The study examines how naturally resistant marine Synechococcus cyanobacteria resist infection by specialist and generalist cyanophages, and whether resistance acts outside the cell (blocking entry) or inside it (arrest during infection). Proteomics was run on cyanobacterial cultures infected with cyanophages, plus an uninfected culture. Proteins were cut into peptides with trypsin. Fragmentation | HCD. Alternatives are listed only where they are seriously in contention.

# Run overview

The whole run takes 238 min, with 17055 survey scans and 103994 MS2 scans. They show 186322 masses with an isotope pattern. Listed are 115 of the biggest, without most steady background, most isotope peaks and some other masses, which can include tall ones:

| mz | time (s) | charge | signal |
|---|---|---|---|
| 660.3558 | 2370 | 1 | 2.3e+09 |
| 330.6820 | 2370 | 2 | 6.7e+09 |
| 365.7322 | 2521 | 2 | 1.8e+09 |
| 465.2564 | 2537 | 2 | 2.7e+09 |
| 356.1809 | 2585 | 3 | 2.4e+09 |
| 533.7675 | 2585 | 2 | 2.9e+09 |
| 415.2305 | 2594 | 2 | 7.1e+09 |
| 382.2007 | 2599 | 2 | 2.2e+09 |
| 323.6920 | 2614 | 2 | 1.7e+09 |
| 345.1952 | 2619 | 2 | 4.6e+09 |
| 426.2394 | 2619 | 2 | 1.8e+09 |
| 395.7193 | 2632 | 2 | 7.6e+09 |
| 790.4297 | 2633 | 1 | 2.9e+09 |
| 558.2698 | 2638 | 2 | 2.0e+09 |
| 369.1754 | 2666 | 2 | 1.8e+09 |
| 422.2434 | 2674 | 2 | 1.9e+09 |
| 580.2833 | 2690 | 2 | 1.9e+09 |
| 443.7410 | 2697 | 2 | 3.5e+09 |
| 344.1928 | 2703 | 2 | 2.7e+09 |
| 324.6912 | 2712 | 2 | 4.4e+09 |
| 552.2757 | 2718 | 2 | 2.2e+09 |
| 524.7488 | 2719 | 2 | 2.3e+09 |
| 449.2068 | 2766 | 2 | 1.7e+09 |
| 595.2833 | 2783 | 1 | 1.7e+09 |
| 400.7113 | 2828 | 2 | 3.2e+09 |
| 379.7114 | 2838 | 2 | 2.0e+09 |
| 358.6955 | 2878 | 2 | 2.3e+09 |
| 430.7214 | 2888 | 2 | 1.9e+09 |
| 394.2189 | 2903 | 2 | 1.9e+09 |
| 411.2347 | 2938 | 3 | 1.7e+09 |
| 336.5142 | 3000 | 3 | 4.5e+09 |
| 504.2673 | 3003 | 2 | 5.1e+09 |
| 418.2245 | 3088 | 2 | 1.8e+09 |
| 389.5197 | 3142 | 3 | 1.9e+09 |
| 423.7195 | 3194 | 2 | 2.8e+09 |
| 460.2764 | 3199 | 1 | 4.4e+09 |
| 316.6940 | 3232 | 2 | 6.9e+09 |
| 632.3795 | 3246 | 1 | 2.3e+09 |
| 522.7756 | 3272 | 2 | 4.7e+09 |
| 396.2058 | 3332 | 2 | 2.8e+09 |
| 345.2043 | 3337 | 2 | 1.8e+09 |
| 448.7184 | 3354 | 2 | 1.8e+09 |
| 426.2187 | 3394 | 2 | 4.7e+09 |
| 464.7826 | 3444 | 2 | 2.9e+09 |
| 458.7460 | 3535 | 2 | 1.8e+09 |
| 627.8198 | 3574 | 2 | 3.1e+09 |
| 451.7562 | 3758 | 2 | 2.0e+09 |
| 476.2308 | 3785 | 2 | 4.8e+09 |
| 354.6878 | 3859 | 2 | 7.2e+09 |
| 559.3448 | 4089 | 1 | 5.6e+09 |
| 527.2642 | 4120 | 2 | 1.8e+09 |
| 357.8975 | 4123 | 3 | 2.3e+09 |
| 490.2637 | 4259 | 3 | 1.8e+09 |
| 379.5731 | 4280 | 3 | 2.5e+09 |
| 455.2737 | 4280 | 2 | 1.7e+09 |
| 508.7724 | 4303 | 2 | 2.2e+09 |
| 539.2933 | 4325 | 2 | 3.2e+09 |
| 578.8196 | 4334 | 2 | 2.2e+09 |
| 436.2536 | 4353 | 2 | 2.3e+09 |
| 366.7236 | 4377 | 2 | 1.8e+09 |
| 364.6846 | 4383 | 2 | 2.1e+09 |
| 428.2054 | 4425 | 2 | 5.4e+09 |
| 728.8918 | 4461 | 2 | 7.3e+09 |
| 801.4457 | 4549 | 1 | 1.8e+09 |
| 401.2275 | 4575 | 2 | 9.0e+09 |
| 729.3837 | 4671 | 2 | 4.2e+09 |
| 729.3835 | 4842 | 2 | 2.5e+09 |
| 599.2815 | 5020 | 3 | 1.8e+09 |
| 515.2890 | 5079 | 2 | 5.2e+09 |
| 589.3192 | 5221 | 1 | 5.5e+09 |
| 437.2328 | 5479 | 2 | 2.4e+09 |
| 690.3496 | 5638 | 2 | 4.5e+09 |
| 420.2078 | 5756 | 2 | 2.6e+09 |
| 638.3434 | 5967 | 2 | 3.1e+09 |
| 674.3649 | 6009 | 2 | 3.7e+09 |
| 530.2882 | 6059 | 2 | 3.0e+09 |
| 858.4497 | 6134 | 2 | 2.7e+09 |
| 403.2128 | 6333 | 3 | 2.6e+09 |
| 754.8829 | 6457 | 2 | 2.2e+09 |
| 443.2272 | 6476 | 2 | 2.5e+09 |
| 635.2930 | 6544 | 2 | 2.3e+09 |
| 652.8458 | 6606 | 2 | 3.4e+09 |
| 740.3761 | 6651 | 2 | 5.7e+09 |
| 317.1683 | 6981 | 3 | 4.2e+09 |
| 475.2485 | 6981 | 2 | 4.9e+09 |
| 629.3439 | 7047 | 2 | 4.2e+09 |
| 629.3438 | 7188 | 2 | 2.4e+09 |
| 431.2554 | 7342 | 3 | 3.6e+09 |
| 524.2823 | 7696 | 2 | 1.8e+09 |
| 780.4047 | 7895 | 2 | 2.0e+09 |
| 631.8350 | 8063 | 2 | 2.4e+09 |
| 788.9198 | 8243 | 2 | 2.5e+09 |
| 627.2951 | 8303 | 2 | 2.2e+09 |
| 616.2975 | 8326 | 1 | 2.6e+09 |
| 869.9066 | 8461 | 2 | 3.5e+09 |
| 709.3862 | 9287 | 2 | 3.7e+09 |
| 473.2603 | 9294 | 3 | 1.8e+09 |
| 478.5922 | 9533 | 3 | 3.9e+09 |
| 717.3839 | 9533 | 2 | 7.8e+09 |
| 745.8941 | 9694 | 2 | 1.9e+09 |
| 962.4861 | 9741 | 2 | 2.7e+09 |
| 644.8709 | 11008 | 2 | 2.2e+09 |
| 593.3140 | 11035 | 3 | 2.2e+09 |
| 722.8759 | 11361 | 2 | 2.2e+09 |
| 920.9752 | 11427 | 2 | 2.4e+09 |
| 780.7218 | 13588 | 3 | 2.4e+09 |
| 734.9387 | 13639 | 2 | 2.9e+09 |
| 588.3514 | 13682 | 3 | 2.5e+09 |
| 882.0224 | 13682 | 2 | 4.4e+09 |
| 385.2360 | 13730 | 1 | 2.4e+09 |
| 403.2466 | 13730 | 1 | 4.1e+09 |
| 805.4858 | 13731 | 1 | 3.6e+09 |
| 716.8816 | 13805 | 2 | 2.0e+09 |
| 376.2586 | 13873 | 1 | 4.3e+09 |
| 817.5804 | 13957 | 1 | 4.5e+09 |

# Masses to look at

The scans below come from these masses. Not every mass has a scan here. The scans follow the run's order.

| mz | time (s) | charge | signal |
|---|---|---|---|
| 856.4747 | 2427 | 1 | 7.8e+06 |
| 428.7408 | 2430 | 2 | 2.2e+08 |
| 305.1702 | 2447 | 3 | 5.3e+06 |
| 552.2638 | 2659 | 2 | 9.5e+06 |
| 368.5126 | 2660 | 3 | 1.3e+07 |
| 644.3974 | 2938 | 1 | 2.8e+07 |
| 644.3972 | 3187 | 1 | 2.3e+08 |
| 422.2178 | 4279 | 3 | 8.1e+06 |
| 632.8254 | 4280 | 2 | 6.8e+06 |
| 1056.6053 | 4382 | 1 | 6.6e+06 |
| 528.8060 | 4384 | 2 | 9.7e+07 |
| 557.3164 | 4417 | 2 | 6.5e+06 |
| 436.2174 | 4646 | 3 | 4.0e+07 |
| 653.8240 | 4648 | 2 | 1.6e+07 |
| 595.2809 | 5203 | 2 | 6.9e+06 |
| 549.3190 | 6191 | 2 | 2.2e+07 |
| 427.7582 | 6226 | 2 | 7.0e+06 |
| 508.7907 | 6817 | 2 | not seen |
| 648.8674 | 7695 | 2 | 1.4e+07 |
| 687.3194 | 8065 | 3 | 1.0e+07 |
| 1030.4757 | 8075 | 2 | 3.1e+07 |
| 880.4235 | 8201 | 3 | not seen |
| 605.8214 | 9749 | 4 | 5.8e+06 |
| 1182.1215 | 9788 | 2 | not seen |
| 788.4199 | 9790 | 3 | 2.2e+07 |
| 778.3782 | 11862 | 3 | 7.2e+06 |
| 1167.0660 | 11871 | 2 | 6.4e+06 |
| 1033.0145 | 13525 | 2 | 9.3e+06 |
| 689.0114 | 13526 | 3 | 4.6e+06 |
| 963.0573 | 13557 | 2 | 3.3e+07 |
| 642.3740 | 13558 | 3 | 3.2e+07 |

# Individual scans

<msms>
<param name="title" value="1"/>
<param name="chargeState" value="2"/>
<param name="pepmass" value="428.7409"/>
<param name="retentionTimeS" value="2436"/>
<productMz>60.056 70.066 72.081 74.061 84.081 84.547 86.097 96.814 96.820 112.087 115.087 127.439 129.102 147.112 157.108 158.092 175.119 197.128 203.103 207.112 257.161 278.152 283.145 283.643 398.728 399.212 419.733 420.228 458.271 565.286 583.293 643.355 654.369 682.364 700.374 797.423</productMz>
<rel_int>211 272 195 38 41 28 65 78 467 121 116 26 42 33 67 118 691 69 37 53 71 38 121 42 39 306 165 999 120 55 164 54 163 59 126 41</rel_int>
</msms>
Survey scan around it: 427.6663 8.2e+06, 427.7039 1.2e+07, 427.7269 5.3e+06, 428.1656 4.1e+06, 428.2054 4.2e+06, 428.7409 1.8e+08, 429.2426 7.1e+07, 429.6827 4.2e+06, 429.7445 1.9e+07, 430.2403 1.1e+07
Annotation: 70.066: imm P, 72.081: imm V, 112.087: imm R-NH3, 157.108: y(1)-H2O, 158.092: y(1)-NH3, 175.119: y(1), 257.161: y(2)-NH3, 283.145: b(6)-H2O++, 283.643: b(6)-NH3++, 399.212: b(4), 419.733: precursor-H2O++, 420.228: precursor-NH3++, 458.271: y(4), 565.286: b(6)-H2O, 583.293: b(6), 643.355: y(6), 654.369: a(7), 682.364: b(7), 700.374: y(7)
First choice: RGGQPSVR
Confidence: 99%

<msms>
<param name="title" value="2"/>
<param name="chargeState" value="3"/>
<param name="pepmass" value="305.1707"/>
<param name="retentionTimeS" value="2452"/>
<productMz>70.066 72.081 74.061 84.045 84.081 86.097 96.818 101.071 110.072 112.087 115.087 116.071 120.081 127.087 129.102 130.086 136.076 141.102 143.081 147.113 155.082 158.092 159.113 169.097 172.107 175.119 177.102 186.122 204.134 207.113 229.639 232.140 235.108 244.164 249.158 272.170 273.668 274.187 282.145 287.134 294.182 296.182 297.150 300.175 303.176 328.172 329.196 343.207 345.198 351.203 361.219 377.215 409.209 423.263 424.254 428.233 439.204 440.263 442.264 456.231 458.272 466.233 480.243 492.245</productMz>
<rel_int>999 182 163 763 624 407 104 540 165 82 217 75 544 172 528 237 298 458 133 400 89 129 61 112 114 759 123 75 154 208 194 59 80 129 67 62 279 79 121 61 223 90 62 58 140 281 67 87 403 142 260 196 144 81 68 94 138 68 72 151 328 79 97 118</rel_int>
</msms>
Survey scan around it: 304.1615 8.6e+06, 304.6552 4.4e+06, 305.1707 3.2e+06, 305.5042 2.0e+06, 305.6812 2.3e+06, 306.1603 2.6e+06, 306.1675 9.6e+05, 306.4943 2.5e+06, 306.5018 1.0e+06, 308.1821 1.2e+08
Compared with scan 1, this peptide measures about 57.02 Da heavier. The peaks in common include scan 1's y(1) and y(4). Moved by the same mass: scan 1's b(4) to 456.231.
Annotation: 70.066: imm P, 72.081: imm V, 84.045: imm Q-NH3, 101.071: imm Q, 112.087: imm R-NH3, 158.092: y(1)-NH3, 172.107: y(3)-H2O++, 175.119: y(1), 229.639: y(4)++, 274.187: y(2), 300.175: a(3), 328.172: b(3), 343.207: y(3)-H2O, 361.219: y(3), 428.233: a(4), 439.204: b(4)-NH3, 440.263: y(4)-H2O, 456.231: b(4), 458.272: y(4)
First choice: [+57.0215]-RGGQPSVR
Confidence: 70%

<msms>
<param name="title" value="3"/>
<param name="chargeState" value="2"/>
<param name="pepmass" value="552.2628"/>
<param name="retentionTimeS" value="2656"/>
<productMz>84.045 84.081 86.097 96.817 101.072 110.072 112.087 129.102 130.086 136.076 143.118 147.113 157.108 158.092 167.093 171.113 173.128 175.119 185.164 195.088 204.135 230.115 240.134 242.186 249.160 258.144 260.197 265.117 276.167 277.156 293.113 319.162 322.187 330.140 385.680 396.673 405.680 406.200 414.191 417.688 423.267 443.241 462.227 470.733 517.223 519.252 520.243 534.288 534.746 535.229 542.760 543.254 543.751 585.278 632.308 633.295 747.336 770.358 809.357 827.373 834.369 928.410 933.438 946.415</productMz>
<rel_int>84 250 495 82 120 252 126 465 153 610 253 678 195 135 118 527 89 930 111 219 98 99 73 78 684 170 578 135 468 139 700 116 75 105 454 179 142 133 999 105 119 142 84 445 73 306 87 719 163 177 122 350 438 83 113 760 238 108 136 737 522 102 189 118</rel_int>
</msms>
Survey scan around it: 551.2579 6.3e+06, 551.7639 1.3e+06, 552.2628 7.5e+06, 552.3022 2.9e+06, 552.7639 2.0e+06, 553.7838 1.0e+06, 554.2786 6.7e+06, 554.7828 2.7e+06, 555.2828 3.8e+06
Annotation: 84.045: imm E-H2O, 86.097: imm L/I, 110.072: imm H, 112.087: imm R-NH3, 136.076: imm Y, 157.108: y(1)-H2O, 158.092: y(1)-NH3, 167.093: internal GH-CO, 175.119: y(1), 195.088: internal GH, 249.160: a(2), 276.167: y(2), 277.156: b(2), 385.680: y(7)++, 405.680: b(8)-H2O++, 414.191: y(8)++, 462.227: y(4), 470.733: y(9)++, 519.252: y(5), 543.254: precursor-H2O++, 543.751: precursor-NH3++, 585.278: b(5), 633.295: y(6), 770.358: y(7), 809.357: y(8)-H2O, 827.373: y(8)
First choice: YLGHNGGETR
Confidence: 99%
Probably co-isolated: VAVSDNAQGSR [z=2] - 171.113: b(2), 632.308: y(6), 747.336: y(7), 834.369: y(8), 933.438: y(9)

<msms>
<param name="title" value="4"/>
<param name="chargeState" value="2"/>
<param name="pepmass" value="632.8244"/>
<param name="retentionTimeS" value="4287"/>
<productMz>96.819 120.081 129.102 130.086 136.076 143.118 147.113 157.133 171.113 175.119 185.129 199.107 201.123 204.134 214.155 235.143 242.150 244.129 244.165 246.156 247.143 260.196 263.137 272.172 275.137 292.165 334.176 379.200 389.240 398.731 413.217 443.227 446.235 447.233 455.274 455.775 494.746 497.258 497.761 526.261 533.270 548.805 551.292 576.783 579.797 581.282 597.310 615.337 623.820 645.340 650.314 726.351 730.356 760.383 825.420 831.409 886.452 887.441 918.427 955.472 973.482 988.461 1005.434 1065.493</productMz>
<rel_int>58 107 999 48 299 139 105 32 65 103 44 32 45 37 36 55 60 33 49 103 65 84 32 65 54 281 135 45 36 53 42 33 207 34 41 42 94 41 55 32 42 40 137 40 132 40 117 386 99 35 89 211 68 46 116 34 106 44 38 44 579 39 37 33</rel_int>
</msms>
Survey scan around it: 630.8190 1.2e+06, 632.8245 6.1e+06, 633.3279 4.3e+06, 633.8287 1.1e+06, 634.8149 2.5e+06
Annotation: 129.102: y(1)-H2O, 130.086: y(1)-NH3, 136.076: imm Y, 147.113: y(1), 244.129: internal SGV, 260.196: y(2), 275.137: b(2)-NH3, 292.165: b(2), 379.200: b(3), 389.240: y(3), 551.292: y(10)++, 615.337: y(5), 623.820: precursor-H2O++, 650.314: b(6), 730.356: y(6), 886.452: y(8), 955.472: y(9)-H2O, 973.482: y(9)
First choice: YKSGVDPEELK
Confidence: 99%

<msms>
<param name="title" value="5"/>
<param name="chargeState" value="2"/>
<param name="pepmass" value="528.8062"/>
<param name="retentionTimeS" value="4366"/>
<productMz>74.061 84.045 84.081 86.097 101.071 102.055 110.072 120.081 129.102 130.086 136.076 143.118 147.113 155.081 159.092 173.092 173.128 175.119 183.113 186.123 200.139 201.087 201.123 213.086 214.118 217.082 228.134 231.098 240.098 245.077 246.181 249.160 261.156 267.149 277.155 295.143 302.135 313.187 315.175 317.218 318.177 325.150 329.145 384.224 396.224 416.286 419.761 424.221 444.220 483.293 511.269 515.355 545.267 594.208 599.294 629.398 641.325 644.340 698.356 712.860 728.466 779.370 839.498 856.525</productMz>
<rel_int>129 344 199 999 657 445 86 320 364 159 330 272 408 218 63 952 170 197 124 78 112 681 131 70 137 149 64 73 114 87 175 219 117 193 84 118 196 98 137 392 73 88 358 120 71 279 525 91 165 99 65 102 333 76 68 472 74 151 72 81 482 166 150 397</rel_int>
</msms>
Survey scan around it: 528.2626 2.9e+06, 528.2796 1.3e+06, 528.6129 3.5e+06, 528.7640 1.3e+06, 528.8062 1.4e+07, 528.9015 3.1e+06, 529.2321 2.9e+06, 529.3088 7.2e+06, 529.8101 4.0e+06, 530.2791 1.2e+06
Annotation: 84.045: imm E-H2O, 84.081: imm K-NH3, 101.071: imm Q, 102.055: imm E, 129.102: y(1)-H2O, 130.086: y(1)-NH3, 147.113: y(1), 173.092: a(2), 201.087: b(2), 246.181: y(2), 313.187: internal VNV, 317.218: y(3), 329.145: b(3), 384.224: internal NVVA, 416.286: y(4), 515.355: y(5), 629.398: y(6), 641.325: b(6), 728.466: y(7), 839.498: y(8)-NH3, 856.525: y(8)
First choice: AEQVNVVAVK
Confidence: 99%

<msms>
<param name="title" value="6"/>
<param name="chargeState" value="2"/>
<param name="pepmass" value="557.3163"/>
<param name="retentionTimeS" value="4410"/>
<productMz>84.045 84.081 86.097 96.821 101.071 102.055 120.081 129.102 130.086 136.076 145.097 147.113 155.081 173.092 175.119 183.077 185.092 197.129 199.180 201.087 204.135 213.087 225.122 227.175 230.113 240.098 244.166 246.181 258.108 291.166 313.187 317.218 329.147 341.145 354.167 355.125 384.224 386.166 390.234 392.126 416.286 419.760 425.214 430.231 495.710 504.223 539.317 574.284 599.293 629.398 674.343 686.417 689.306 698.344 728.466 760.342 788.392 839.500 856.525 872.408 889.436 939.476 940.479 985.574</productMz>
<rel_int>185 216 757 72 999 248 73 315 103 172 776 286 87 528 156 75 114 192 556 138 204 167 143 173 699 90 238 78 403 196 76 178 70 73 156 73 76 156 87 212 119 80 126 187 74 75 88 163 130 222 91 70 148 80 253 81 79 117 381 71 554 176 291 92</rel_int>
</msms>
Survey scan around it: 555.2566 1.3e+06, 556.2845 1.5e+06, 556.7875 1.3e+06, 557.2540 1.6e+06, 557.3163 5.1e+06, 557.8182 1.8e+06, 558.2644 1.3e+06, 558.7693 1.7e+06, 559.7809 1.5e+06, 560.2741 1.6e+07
Compared with scan 5, the neutral mass is about 57.02 Da heavier. Shared peaks include that scan's y(1), y(2), y(3), y(4), y(6), y(7) and y(8). Shifted by that mass: that scan's b(2) to 258.108, b(3) to 386.166, b(6) to 698.344.
Annotation: 84.045: imm E-H2O, 84.081: imm K-NH3, 101.071: a(1), 102.055: imm E, 129.102: y(1)-H2O, 130.086: y(1)-NH3, 147.113: y(1), 230.113: a(2), 240.098: b(2)-H2O, 246.181: y(2), 258.108: b(2), 313.187: internal VNV, 317.218: y(3), 384.224: internal NVVA, 386.166: b(3), 416.286: y(4), 629.398: y(6), 698.344: b(6), 728.466: y(7), 839.500: y(8)-NH3, 856.525: y(8), 985.574: y(9)
First choice: [+57.0215]-AEQVNVVAVK
Confidence: 65%
Other contenders: AE[+57.0215]QVNVVAVK (confidence 15%)
The fragments leave the site open.

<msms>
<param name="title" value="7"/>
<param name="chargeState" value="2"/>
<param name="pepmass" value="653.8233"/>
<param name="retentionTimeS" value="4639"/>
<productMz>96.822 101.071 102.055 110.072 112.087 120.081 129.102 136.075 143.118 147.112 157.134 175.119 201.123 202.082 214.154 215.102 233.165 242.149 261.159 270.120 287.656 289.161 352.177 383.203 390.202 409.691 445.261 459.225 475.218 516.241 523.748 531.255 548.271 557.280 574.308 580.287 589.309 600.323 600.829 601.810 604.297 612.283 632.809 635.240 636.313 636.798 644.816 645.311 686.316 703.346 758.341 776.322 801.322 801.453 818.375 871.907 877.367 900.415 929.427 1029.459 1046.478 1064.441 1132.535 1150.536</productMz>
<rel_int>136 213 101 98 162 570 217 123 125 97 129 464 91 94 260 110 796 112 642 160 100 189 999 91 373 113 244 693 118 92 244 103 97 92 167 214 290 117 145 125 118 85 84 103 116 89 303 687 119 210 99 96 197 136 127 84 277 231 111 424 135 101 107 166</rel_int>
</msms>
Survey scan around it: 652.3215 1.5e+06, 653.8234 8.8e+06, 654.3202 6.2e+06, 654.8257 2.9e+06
Annotation: 102.055: imm E, 112.087: imm R-NH3, 120.081: imm F, 175.119: y(1), 215.102: internal VD, 233.165: a(2), 261.159: b(2), 289.161: y(2), 352.177: y(5)++, 390.202: b(3), 409.691: y(6)++, 445.261: y(3), 459.225: y(7)++, 523.748: y(8)++, 557.280: y(4)-NH3, 574.308: y(4), 580.287: y(9)++, 604.297: b(5), 644.816: precursor-H2O++, 645.311: precursor-NH3++, 686.316: y(5)-NH3, 703.346: y(5), 818.375: y(6), 900.415: y(7)-NH3, 1029.459: y(8)-NH3, 1046.478: y(8), 1132.535: b(9)
First choice: FLEVDEERNR
Confidence: 99%

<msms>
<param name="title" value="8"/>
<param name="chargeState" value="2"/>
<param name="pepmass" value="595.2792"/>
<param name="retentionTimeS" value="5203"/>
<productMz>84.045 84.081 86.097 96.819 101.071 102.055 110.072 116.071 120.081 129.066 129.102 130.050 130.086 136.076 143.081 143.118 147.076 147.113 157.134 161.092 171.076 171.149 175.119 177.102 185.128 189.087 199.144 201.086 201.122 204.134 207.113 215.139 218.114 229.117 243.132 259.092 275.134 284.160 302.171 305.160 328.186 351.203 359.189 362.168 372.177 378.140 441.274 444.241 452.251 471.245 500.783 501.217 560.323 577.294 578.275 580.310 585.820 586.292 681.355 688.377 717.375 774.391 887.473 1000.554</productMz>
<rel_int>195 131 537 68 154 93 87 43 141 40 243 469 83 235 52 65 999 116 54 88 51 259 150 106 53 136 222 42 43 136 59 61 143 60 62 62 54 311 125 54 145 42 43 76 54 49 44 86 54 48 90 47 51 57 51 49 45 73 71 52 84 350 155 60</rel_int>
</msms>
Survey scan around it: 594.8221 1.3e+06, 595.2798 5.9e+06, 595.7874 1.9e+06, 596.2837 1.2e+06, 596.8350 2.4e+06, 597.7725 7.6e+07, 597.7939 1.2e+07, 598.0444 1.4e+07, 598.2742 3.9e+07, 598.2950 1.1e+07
Annotation: 84.045: imm E-H2O, 86.097: imm L/I, 101.071: imm Q, 102.055: imm E, 129.066: y(1)-H2O, 130.050: y(1)-NH3, 147.076: y(1), 171.149: a(2), 199.144: b(2), 201.086: y(2)-NH3, 218.114: y(2), 275.134: y(3), 328.186: b(3), 362.168: y(4), 372.177: internal ELE, 441.274: b(4), 471.245: internal VELE, 501.217: internal ELEE
First choice: VVELEEESGAQ
Confidence: 90%
Probably co-isolated: STLLGHQTFGK [z=2] - 147.113: y(1), 189.087: b(2), 204.134: y(2), 302.171: b(3), 351.203: y(3), 452.251: y(4), 580.310: y(5), 774.391: y(7), 887.473: y(8), 1000.554: y(9)

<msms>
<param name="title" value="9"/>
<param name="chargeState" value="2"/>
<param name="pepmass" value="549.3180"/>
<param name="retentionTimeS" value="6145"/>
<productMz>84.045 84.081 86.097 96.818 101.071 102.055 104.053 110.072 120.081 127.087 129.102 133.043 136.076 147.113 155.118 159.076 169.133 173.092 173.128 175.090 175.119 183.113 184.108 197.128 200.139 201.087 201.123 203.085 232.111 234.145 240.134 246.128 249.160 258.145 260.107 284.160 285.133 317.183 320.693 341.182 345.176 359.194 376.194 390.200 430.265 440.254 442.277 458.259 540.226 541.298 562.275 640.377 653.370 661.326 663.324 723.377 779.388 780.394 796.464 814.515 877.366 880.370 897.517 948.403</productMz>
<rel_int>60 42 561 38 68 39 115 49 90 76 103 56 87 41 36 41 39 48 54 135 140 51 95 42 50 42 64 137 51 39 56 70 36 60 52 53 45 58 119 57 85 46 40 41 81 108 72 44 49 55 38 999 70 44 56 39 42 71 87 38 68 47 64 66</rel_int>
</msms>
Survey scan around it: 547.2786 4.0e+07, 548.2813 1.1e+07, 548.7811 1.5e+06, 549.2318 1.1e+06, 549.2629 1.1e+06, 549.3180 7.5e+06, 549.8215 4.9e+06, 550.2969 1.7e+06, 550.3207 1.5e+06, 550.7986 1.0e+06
Annotation: 86.097: imm L/I, 159.076: internal TG, 169.133: internal VP-CO, 173.128: a(2), 175.119: y(1), 183.113: b(2)-H2O, 197.128: internal VP, 201.123: b(2), 240.134: internal TGV-H2O, 258.145: internal TGV, 284.160: b(3)-H2O, 320.693: y(6)++, 341.182: b(4)-H2O, 345.176: internal STGV, 359.194: b(4), 430.265: a(5), 440.254: b(5)-H2O, 442.277: y(4), 458.259: b(5), 640.377: y(6), 796.464: y(8), 897.517: y(9)
First choice: LSTGVPTPGLR
Confidence: 99%

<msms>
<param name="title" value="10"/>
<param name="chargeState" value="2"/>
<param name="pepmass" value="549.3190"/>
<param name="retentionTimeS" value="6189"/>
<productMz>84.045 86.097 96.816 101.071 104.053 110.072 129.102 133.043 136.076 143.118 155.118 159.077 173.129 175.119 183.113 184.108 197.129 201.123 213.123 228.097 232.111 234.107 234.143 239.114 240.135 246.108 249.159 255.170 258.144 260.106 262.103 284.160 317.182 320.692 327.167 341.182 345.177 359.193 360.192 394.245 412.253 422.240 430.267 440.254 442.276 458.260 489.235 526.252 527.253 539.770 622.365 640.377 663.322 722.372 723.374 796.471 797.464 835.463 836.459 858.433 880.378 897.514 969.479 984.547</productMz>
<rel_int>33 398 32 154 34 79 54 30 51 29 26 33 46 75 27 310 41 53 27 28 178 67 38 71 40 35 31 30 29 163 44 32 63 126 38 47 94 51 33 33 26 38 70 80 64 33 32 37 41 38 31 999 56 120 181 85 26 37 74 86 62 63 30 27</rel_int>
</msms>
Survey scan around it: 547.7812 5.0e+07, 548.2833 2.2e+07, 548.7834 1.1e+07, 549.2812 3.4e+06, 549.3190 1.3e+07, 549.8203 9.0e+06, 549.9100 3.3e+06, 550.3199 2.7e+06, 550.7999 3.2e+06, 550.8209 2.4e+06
The same precursor as scan 9. The peaks in common include that scan's b(4), b(5), y(1), y(4), y(6), y(6)++, y(8) and y(9).
Annotation: 86.097: imm L/I, 159.077: internal TG, 173.129: a(2), 175.119: y(1), 183.113: b(2)-H2O, 197.129: internal VP, 201.123: b(2), 228.097: internal STG-H2O, 240.135: internal TGV-H2O, 246.108: internal STG, 258.144: internal TGV, 284.160: b(3)-H2O, 320.692: y(6)++, 341.182: b(4)-H2O, 345.177: internal STGV, 359.193: b(4), 430.267: a(5), 440.254: b(5)-H2O, 442.276: y(4), 458.260: b(5), 622.365: y(6)-H2O, 640.377: y(6), 796.471: y(8), 897.514: y(9), 984.547: y(10)
First choice: LSTGVPTPGLR
Confidence: 99%

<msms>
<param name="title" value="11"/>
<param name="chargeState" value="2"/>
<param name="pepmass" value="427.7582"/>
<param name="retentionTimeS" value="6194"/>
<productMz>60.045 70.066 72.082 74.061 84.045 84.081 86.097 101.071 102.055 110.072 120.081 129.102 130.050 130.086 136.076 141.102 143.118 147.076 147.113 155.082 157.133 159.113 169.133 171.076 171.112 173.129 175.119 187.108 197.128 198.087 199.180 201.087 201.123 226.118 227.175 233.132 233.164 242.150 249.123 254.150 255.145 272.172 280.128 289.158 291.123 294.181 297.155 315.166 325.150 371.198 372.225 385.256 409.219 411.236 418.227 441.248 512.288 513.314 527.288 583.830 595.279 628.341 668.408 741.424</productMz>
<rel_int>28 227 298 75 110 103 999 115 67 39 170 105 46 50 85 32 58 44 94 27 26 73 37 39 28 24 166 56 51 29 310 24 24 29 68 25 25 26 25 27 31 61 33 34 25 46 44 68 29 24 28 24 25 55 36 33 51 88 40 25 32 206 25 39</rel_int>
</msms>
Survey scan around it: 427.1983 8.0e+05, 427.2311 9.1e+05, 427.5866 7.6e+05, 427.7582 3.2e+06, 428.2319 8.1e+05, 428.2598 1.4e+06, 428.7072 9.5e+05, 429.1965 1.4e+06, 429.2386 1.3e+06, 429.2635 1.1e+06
Annotation: 70.066: imm P, 84.045: imm Q-NH3, 86.097: imm L/I, 101.071: imm Q, 175.119: y(1), 199.180: a(2), 227.175: b(2), 242.150: internal QL, 255.145: y(2)-NH3, 272.172: y(2), 385.256: y(3), 513.314: y(4), 628.341: y(5), 741.424: y(6)
First choice: LLDQLPR
Confidence: 99%

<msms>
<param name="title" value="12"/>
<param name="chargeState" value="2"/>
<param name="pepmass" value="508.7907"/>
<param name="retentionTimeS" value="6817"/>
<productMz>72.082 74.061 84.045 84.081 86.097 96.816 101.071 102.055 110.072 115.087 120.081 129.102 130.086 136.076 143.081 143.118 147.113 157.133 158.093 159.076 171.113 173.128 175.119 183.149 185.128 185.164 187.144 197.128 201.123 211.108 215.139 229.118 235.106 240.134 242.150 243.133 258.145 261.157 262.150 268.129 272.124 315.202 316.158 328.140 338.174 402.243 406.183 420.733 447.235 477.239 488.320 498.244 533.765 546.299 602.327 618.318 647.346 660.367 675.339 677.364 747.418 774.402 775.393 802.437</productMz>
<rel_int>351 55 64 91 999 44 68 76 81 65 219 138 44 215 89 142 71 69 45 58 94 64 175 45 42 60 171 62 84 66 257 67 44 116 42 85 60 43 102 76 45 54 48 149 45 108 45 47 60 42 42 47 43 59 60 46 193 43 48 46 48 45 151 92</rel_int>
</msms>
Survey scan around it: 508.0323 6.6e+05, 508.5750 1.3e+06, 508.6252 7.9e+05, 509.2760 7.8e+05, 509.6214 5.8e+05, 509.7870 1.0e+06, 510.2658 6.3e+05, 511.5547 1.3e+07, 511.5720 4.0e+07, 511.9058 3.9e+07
Annotation: 74.061: a(1), 86.097: imm L/I, 158.093: y(1)-NH3, 175.119: y(1), 187.144: a(2), 197.128: b(2)-H2O, 215.139: b(2), 618.318: y(5), 802.437: y(7)
First choice: TIAIINTDR
Confidence: 90%

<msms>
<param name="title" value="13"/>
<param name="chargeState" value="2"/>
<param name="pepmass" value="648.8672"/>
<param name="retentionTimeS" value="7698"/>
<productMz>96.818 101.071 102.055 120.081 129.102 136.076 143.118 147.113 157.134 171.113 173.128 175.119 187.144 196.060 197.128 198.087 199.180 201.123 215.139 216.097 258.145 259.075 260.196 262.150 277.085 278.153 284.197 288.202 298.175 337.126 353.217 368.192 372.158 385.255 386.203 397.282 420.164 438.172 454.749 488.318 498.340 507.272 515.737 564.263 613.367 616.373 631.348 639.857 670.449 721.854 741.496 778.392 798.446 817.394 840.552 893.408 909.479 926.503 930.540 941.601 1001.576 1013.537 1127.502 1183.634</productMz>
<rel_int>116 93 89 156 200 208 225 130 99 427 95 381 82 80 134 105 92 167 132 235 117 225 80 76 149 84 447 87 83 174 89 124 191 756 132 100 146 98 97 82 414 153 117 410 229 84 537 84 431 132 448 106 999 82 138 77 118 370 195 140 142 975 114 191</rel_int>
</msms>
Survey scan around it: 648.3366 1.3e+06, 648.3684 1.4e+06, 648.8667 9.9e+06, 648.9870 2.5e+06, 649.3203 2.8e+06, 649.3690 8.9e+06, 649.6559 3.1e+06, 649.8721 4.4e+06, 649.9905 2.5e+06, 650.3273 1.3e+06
Annotation: 101.071: imm Q, 143.118: a(2), 171.113: b(2), 173.128: internal IS-CO, 175.119: y(1), 198.087: internal SQ-H2O, 201.123: internal IS, 216.097: internal SQ, 258.145: internal GIS, 284.197: b(3), 288.202: y(2), 353.217: b(4)-H2O, 385.255: y(3), 386.203: internal GISQ, 454.749: y(8)-H2O++, 498.340: y(4), 507.272: y(9)++, 613.367: y(5), 639.857: precursor-H2O++, 798.446: y(7), 909.479: y(8)-NH3, 926.503: y(8), 1013.537: y(9), 1183.634: y(11)
First choice: IGISQGQDLPLR
Confidence: 99%

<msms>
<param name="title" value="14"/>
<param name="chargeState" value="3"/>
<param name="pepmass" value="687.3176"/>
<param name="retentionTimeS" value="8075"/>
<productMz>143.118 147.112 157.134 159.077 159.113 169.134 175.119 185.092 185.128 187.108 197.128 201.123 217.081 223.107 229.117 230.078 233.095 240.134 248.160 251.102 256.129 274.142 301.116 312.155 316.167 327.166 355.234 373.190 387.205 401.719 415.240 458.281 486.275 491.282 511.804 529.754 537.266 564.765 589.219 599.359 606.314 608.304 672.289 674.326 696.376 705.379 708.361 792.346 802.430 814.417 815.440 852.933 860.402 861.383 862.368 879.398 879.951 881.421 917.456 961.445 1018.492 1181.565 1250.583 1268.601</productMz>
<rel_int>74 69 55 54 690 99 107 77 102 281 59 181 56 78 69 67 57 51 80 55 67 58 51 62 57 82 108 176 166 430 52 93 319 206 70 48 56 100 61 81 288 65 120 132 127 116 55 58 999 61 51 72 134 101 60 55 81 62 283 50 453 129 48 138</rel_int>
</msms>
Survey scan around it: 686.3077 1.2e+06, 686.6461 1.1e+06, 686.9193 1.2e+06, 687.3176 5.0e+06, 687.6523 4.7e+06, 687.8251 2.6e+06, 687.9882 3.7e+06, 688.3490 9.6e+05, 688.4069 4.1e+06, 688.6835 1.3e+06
Annotation: 147.112: y(1), 159.077: internal SA, 159.113: a(2), 169.134: internal PV-CO, 187.108: b(2), 197.128: internal PV, 201.123: internal VT, 217.081: internal TD, 223.107: internal SY-CO, 230.078: internal DN, 248.160: y(2), 251.102: internal SY, 256.129: b(3)-H2O, 274.142: b(3), 301.116: internal ADN, 312.155: internal DPV, 327.166: b(4)-H2O, 401.719: y(8)++, 491.282: y(5), 606.314: y(6), 705.379: y(7), 792.346: b(8), 802.430: y(8), 861.383: b(9)-H2O, 862.368: b(9)-NH3, 917.456: y(9), 1018.492: y(10), 1181.565: y(11), 1250.583: y(12)-H2O, 1268.601: y(12)
First choice: SVSAADNFSYTDPVDGSVTK
Confidence: 99%

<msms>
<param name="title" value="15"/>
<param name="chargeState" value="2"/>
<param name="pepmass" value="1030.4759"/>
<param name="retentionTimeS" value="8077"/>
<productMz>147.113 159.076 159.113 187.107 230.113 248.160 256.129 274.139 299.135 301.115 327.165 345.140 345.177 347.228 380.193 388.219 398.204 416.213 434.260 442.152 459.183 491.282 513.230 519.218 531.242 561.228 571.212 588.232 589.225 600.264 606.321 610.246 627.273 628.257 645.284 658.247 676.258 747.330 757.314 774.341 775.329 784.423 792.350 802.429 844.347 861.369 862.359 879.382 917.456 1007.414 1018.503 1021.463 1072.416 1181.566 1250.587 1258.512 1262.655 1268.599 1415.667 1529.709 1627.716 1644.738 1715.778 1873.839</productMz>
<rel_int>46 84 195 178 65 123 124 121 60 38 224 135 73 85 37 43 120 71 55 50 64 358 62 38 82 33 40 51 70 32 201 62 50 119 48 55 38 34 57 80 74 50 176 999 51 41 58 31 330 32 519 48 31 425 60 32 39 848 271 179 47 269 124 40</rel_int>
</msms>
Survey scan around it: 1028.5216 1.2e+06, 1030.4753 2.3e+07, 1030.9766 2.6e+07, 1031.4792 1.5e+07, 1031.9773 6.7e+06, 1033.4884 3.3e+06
Same neutral mass as scan 14, in a different charge state and at about the same time. Recurring here: that scan's y(1), y(2), y(5), y(8), y(9), y(10), y(11) and y(12).
Annotation: 147.113: y(1), 159.076: internal SA, 159.113: a(2), 187.107: b(2), 230.113: internal SAA, 248.160: y(2), 256.129: b(3)-H2O, 274.139: b(3), 301.115: internal ADN, 327.165: b(4)-H2O, 345.140: internal SAAD, 345.177: b(4), 347.228: y(3), 388.219: a(5), 398.204: b(5)-H2O, 416.213: b(5), 434.260: y(4), 491.282: y(5), 513.230: b(6)-H2O, 531.242: b(6), 627.273: b(7)-H2O, 628.257: b(7)-NH3, 645.284: b(7), 774.341: b(8)-H2O, 775.329: b(8)-NH3, 784.423: y(8)-H2O, 792.350: b(8), 802.429: y(8), 861.369: b(9)-H2O, 862.359: b(9)-NH3, 879.382: b(9), 917.456: y(9), 1018.503: y(10), 1021.463: precursor-H2O++, 1181.566: y(11), 1250.587: y(12)-H2O, 1258.512: b(12), 1268.599: y(12), 1415.667: y(13), 1529.709: y(14), 1627.716: y(15)-NH3, 1644.738: y(15), 1715.778: y(16), 1873.839: y(18)
First choice: SVSAADNFSYTDPVDGSVTK
Confidence: 99%

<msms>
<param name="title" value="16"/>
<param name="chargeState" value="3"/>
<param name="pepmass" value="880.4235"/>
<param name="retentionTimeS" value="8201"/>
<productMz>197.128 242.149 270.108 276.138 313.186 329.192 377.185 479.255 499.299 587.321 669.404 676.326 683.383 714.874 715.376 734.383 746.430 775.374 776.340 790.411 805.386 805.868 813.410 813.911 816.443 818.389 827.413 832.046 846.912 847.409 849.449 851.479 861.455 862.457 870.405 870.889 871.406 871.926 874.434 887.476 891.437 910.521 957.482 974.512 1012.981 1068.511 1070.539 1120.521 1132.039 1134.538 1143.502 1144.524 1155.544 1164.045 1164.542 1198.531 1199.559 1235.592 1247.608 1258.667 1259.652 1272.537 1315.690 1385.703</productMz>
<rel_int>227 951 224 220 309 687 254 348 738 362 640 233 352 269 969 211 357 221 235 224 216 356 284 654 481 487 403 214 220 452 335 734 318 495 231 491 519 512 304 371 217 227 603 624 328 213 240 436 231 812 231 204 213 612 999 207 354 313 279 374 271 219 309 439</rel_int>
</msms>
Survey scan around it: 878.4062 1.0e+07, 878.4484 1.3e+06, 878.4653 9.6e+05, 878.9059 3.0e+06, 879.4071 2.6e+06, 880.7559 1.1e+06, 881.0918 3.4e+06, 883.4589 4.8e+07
Annotation: 242.149: b(3), 313.186: b(4), 329.192: y(3), 499.299: y(5), 669.404: y(7), 816.443: y(8), 887.476: y(9), 891.437: y(16)++, 957.482: y(10)-NH3, 974.512: y(10), 1012.981: y(18)++, 1070.539: y(11)-CH4SO, 1120.521: y(20)++, 1132.039: y(21)-CH4SO++, 1134.538: y(11), 1164.045: y(21)++, 1164.542: y(21)++ isotope, 1199.559: y(22)++
First choice: GLAASSQNEYKENLC[+57.0215]SAM[+15.9949]GIGIGPR
Confidence: 99%

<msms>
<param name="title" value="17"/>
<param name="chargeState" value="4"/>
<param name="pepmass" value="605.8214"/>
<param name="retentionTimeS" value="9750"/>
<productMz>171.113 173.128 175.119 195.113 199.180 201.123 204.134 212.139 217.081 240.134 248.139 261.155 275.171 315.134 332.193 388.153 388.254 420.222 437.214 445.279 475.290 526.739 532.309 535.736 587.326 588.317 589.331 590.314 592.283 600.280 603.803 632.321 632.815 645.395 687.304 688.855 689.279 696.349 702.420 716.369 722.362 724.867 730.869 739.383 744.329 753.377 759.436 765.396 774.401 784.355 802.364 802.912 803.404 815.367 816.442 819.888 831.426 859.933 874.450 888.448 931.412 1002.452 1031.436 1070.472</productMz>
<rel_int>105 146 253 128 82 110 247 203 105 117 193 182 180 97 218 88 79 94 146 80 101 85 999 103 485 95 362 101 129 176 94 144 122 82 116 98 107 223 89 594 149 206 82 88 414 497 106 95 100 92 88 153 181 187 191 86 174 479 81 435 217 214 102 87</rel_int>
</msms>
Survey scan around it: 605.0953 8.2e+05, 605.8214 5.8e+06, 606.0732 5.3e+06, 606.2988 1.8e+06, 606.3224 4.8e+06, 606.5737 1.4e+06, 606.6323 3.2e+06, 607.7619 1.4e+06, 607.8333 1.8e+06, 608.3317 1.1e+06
Annotation: 204.134: y(2), 248.139: a(2), 275.171: y(3), 388.254: y(4), 437.214: internal HGIE, 475.290: y(5), 532.309: y(6), 603.803: b(10)++, 632.321: b(11)++, 645.395: y(7), 688.855: b(12)++, 702.420: y(8), 753.377: b(13)++, 759.436: y(9), 802.912: b(14)++, 831.426: b(15)++, 859.933: b(16)++, 888.448: b(17)++
First choice: [+57.0215]-AFSQHLLNTHGIEVGGGLGSLAGK
Confidence: 35%
Other contenders: AFSQHLLNTH[+57.0215]GIEVGGGLGSLAGK (confidence 15%); AFSQH[+57.0215]LLNTHGIEVGGGLGSLAGK (confidence 15%)
The fragments leave the site open.

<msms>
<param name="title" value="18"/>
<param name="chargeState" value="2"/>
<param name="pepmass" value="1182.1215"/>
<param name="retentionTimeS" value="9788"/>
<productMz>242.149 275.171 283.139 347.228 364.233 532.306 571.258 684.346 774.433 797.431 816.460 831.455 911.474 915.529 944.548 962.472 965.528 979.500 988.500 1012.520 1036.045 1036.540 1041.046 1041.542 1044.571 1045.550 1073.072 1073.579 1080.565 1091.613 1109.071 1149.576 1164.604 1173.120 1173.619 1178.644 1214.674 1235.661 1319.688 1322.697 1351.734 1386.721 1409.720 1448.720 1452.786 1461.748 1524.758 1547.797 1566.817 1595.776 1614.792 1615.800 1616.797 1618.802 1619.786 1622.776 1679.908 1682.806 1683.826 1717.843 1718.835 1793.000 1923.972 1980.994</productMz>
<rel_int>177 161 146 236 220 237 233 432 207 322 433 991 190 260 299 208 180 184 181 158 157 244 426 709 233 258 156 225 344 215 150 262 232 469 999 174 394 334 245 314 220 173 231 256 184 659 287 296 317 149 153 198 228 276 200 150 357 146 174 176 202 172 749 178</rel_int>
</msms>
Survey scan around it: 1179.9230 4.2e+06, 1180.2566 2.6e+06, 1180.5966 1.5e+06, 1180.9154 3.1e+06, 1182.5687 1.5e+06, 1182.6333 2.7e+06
Annotation: 242.149: internal LAG, 275.171: y(3), 364.233: internal HLL, 532.306: y(6), 571.258: b(5), 684.346: b(6), 797.431: b(7), 816.460: y(10), 831.455: y(18)-H2O++, 911.474: b(8), 915.529: y(11), 965.528: y(20)++, 979.500: b(20)-H2O++, 988.500: b(20)++, 1012.520: b(9), 1036.045: b(21)-H2O++, 1036.540: b(21)-NH3++, 1044.571: y(12), 1073.072: y(22)++, 1073.579: y(22)++ isotope, 1080.565: b(22)++, 1109.071: b(23)++, 1149.576: b(10), 1173.120: precursor-H2O++, 1173.619: precursor-NH3++, 1214.674: y(14), 1319.688: b(12), 1351.734: y(15), 1448.720: b(13), 1452.786: y(16), 1547.797: b(14), 1566.817: y(17), 1679.908: y(18), 1718.835: b(17), 1793.000: y(19)
First choice: AFSQHLLNTHGIEVGGGLGSLAGK
Confidence: 99%

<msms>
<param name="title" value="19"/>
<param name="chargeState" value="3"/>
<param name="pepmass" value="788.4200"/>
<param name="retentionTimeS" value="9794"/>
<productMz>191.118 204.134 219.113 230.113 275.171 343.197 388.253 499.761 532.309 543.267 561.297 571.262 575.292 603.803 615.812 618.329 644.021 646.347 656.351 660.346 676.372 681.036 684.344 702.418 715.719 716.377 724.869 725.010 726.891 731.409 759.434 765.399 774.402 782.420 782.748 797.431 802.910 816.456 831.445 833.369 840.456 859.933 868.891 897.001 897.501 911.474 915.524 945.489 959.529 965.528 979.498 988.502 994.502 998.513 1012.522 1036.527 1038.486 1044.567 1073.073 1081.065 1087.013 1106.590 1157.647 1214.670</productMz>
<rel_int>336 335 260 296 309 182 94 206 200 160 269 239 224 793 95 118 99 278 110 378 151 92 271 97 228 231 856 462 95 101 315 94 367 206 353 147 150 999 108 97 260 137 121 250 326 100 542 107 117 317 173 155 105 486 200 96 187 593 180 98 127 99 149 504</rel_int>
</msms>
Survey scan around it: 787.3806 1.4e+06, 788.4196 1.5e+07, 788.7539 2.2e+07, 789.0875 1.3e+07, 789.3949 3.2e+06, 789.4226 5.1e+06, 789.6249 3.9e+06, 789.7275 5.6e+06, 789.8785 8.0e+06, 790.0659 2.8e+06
The same neutral mass as scan 18, in a different charge state and at about the same time. The peaks in common include that scan's y(3), y(6), y(10), y(11), y(12), y(14), y(20)++ and y(22)++.
Annotation: 191.118: a(2), 204.134: y(2), 219.113: b(2), 275.171: y(3), 343.197: y(8)-NH3++, 388.253: y(4), 532.309: y(6), 543.267: a(5), 571.262: b(5), 575.292: b(10)++, 603.803: b(11)++, 656.351: a(6), 660.346: b(12)++, 676.372: y(15)++, 684.344: b(6), 702.418: y(8), 715.719: y(22)+++, 724.869: b(13)++, 726.891: y(16)++, 759.434: y(9), 765.399: b(14)-H2O++, 774.402: b(14)++, 782.420: precursor-H2O+++, 782.748: precursor-NH3+++, 797.431: b(7), 802.910: b(15)++, 816.456: y(10), 831.445: y(18)-H2O++, 840.456: y(18)++, 859.933: b(17)++, 897.001: y(19)++, 897.501: y(19)++ isotope, 911.474: b(8), 915.524: y(11), 965.528: y(20)++, 979.498: b(20)-H2O++, 988.502: b(20)++, 994.502: b(9)-H2O, 1012.522: b(9), 1036.527: b(21)-NH3++, 1044.567: y(12), 1073.073: y(22)++, 1157.647: y(13), 1214.670: y(14)
First choice: AFSQHLLNTHGIEVGGGLGSLAGK
Confidence: 99%

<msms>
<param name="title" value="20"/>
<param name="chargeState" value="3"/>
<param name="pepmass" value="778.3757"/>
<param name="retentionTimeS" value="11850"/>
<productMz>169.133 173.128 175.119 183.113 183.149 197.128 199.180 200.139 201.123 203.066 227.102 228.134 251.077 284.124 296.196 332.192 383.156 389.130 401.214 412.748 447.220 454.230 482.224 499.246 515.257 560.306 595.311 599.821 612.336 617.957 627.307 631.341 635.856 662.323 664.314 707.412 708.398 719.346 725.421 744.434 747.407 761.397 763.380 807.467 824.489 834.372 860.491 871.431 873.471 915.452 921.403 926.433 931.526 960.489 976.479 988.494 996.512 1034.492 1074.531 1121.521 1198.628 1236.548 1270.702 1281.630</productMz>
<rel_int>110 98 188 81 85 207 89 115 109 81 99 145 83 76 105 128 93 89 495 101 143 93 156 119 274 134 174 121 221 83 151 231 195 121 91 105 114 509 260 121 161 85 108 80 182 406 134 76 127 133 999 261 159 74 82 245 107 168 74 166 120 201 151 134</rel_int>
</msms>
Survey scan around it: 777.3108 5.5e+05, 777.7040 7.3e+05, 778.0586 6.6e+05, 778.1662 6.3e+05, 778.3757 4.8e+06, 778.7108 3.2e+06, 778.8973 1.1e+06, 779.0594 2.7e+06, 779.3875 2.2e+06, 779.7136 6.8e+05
Annotation: 173.128: internal SL-CO, 175.119: y(1), 183.113: internal SL-H2O, 200.139: a(2), 201.123: internal SL, 203.066: internal DS, 227.102: internal PE, 228.134: b(2), 383.156: b(4)-NH3, 389.130: internal DSAD, 401.214: y(3), 482.224: b(5)-NH3, 499.246: b(5), 515.257: y(4), 595.311: b(6)-NH3, 612.336: b(6), 662.323: y(5), 707.412: b(7)-H2O, 708.398: b(7)-NH3, 719.346: y(6), 725.421: b(7), 807.467: b(8)-NH3, 824.489: b(8), 834.372: y(7), 921.403: y(8), 1034.492: y(9), 1121.521: y(10), 1236.548: y(11), 1281.630: b(13)-H2O
First choice: QVGDVILVDSADSLSDGFNPER
Confidence: 90%

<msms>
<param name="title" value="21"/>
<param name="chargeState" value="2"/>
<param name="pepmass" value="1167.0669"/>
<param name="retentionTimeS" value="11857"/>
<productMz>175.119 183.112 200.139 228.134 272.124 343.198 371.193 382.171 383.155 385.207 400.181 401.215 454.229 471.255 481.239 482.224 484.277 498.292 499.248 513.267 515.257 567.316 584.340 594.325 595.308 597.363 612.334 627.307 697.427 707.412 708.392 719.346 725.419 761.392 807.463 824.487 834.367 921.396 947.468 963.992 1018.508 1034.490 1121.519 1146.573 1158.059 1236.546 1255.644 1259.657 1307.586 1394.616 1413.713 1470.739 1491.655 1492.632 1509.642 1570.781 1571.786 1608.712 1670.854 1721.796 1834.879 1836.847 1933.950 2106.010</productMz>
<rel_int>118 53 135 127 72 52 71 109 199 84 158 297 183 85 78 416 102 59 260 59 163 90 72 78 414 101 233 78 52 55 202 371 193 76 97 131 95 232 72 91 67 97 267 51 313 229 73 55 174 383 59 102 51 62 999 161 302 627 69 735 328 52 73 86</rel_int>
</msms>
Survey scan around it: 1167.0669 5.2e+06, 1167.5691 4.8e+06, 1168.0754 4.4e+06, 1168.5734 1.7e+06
Same neutral mass as scan 20, in a different charge state and at about the same time. Recurring here: scan 20's y(1), y(3), y(4), y(6), y(7), y(9), y(10) and y(11).
Annotation: 175.119: y(1), 200.139: a(2), 228.134: b(2), 272.124: internal VGD, 371.193: internal VGDV, 382.171: b(4)-H2O, 383.155: b(4)-NH3, 385.207: internal GDVI, 400.181: b(4), 401.215: y(3), 471.255: a(5), 481.239: b(5)-H2O, 482.224: b(5)-NH3, 499.248: b(5), 515.257: y(4), 584.340: a(6), 594.325: b(6)-H2O, 595.308: b(6)-NH3, 612.334: b(6), 697.427: a(7), 707.412: b(7)-H2O, 708.392: b(7)-NH3, 719.346: y(6), 725.419: b(7), 807.463: b(8)-NH3, 824.487: b(8), 834.367: y(7), 1034.490: y(9), 1121.519: y(10), 1158.059: precursor-H2O++, 1236.546: y(11), 1307.586: y(12), 1394.616: y(13), 1509.642: y(14), 1608.712: y(15), 1721.796: y(16), 1834.879: y(17), 1933.950: y(18), 2106.010: y(20)
First choice: QVGDVILVDSADSLSDGFNPER
Confidence: 99%

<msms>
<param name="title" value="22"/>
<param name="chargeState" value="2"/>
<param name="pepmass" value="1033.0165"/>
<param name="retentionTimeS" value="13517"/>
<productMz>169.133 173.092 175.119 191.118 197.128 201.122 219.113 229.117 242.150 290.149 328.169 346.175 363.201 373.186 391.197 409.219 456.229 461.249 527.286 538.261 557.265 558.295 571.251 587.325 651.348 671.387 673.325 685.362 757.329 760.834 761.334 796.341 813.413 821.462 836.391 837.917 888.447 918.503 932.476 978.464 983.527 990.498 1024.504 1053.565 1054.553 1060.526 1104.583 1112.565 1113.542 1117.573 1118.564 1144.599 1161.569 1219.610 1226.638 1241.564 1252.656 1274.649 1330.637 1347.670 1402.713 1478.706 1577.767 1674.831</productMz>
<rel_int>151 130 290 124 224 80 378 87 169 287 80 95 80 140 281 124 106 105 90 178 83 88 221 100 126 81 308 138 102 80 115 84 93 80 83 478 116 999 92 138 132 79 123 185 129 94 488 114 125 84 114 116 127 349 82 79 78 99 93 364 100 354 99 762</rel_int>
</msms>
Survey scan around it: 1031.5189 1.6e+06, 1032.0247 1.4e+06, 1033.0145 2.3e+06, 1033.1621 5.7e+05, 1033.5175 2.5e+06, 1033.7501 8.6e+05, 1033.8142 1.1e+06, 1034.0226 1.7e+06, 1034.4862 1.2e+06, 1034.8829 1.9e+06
Annotation: 169.133: internal PV-CO, 173.092: internal AT, 175.119: y(1), 191.118: a(2), 197.128: internal PV, 219.113: b(2), 290.149: b(3), 328.169: internal PVM, 363.201: a(4), 373.186: b(4)-H2O, 391.197: b(4), 409.219: y(3), 456.229: internal PVMQ, 538.261: y(4), 571.251: internal PVMQD, 651.348: y(5), 757.329: internal PVMQDW, 837.917: y(14)++, 888.447: y(15)++, 918.503: y(8), 1024.504: precursor-NH3++, 1104.583: y(9), 1219.610: y(10), 1330.637: y(11)-NH3, 1347.670: y(11), 1478.706: y(12), 1577.767: y(13), 1674.831: y(14)
First choice: FAATPVMQDWPGLIEAYR
Confidence: 99%

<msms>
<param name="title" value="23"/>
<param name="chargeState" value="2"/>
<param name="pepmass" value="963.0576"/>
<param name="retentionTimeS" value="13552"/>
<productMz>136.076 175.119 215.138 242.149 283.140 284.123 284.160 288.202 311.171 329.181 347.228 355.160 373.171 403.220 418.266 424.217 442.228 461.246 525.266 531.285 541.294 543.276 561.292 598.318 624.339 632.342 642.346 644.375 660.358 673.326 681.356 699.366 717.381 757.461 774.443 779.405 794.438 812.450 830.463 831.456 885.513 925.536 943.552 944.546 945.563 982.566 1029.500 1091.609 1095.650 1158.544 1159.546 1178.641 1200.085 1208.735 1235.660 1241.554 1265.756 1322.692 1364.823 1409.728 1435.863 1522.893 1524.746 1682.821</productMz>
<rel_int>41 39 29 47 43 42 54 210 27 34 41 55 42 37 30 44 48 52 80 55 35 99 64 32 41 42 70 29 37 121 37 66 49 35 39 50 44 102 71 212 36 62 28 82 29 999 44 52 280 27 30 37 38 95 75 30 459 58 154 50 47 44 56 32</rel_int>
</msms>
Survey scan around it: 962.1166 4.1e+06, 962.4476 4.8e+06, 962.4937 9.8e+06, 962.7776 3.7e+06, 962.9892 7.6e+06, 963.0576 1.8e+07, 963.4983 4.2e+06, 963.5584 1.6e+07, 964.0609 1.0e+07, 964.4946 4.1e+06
Annotation: 175.119: y(1), 215.138: internal IT, 242.149: internal GAL, 284.160: b(3)-H2O, 288.202: y(2), 403.220: b(4), 531.285: y(5), 543.276: b(6)-H2O, 561.292: b(6), 642.346: b(7)-H2O, 644.375: y(6), 660.358: b(7), 699.366: b(8)-H2O, 717.381: b(8), 757.461: y(7), 812.450: b(9)-H2O, 830.463: b(9), 885.513: y(9), 925.536: b(10)-H2O, 943.552: b(10), 982.566: y(10), 1095.650: y(11), 1208.735: y(12), 1265.756: y(13), 1364.823: y(14), 1435.863: y(15), 1522.893: b(17)
First choice: TSITSAVGLLPGALIGADIR
Confidence: 99%

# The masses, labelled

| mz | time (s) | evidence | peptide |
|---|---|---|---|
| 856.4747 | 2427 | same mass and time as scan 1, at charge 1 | RGGQPSVR |
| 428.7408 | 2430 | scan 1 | RGGQPSVR |
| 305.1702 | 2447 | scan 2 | [+57.0215]-RGGQPSVR (uncertain) |
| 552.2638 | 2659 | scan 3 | YLGHNGGETR |
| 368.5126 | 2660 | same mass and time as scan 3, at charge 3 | YLGHNGGETR |
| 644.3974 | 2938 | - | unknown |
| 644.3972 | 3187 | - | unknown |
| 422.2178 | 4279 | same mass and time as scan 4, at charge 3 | YKSGVDPEELK |
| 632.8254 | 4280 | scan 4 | YKSGVDPEELK |
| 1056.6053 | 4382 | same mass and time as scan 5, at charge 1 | AEQVNVVAVK |
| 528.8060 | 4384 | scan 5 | AEQVNVVAVK |
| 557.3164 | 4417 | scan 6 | [+57.0215]-AEQVNVVAVK (uncertain) |
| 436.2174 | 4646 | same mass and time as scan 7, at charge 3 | FLEVDEERNR |
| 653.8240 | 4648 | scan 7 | FLEVDEERNR |
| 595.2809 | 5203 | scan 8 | VVELEEESGAQ |
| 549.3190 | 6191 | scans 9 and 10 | LSTGVPTPGLR |
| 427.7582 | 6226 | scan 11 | LLDQLPR |
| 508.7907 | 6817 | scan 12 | TIAIINTDR |
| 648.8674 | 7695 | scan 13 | IGISQGQDLPLR |
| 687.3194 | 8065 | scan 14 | SVSAADNFSYTDPVDGSVTK |
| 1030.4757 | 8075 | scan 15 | SVSAADNFSYTDPVDGSVTK |
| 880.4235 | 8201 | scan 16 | GLAASSQNEYKENLC[+57.0215]SAM[+15.9949]GIGIGPR |
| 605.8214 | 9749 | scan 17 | [+57.0215]-AFSQHLLNTHGIEVGGGLGSLAGK (only a guess) |
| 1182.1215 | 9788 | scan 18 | AFSQHLLNTHGIEVGGGLGSLAGK |
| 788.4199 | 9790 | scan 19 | AFSQHLLNTHGIEVGGGLGSLAGK |
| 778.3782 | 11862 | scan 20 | QVGDVILVDSADSLSDGFNPER |
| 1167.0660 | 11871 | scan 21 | QVGDVILVDSADSLSDGFNPER |
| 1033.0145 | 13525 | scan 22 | FAATPVMQDWPGLIEAYR |
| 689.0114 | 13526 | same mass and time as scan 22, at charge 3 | FAATPVMQDWPGLIEAYR |
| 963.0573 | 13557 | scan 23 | TSITSAVGLLPGALIGADIR |
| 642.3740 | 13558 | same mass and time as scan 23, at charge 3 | TSITSAVGLLPGALIGADIR |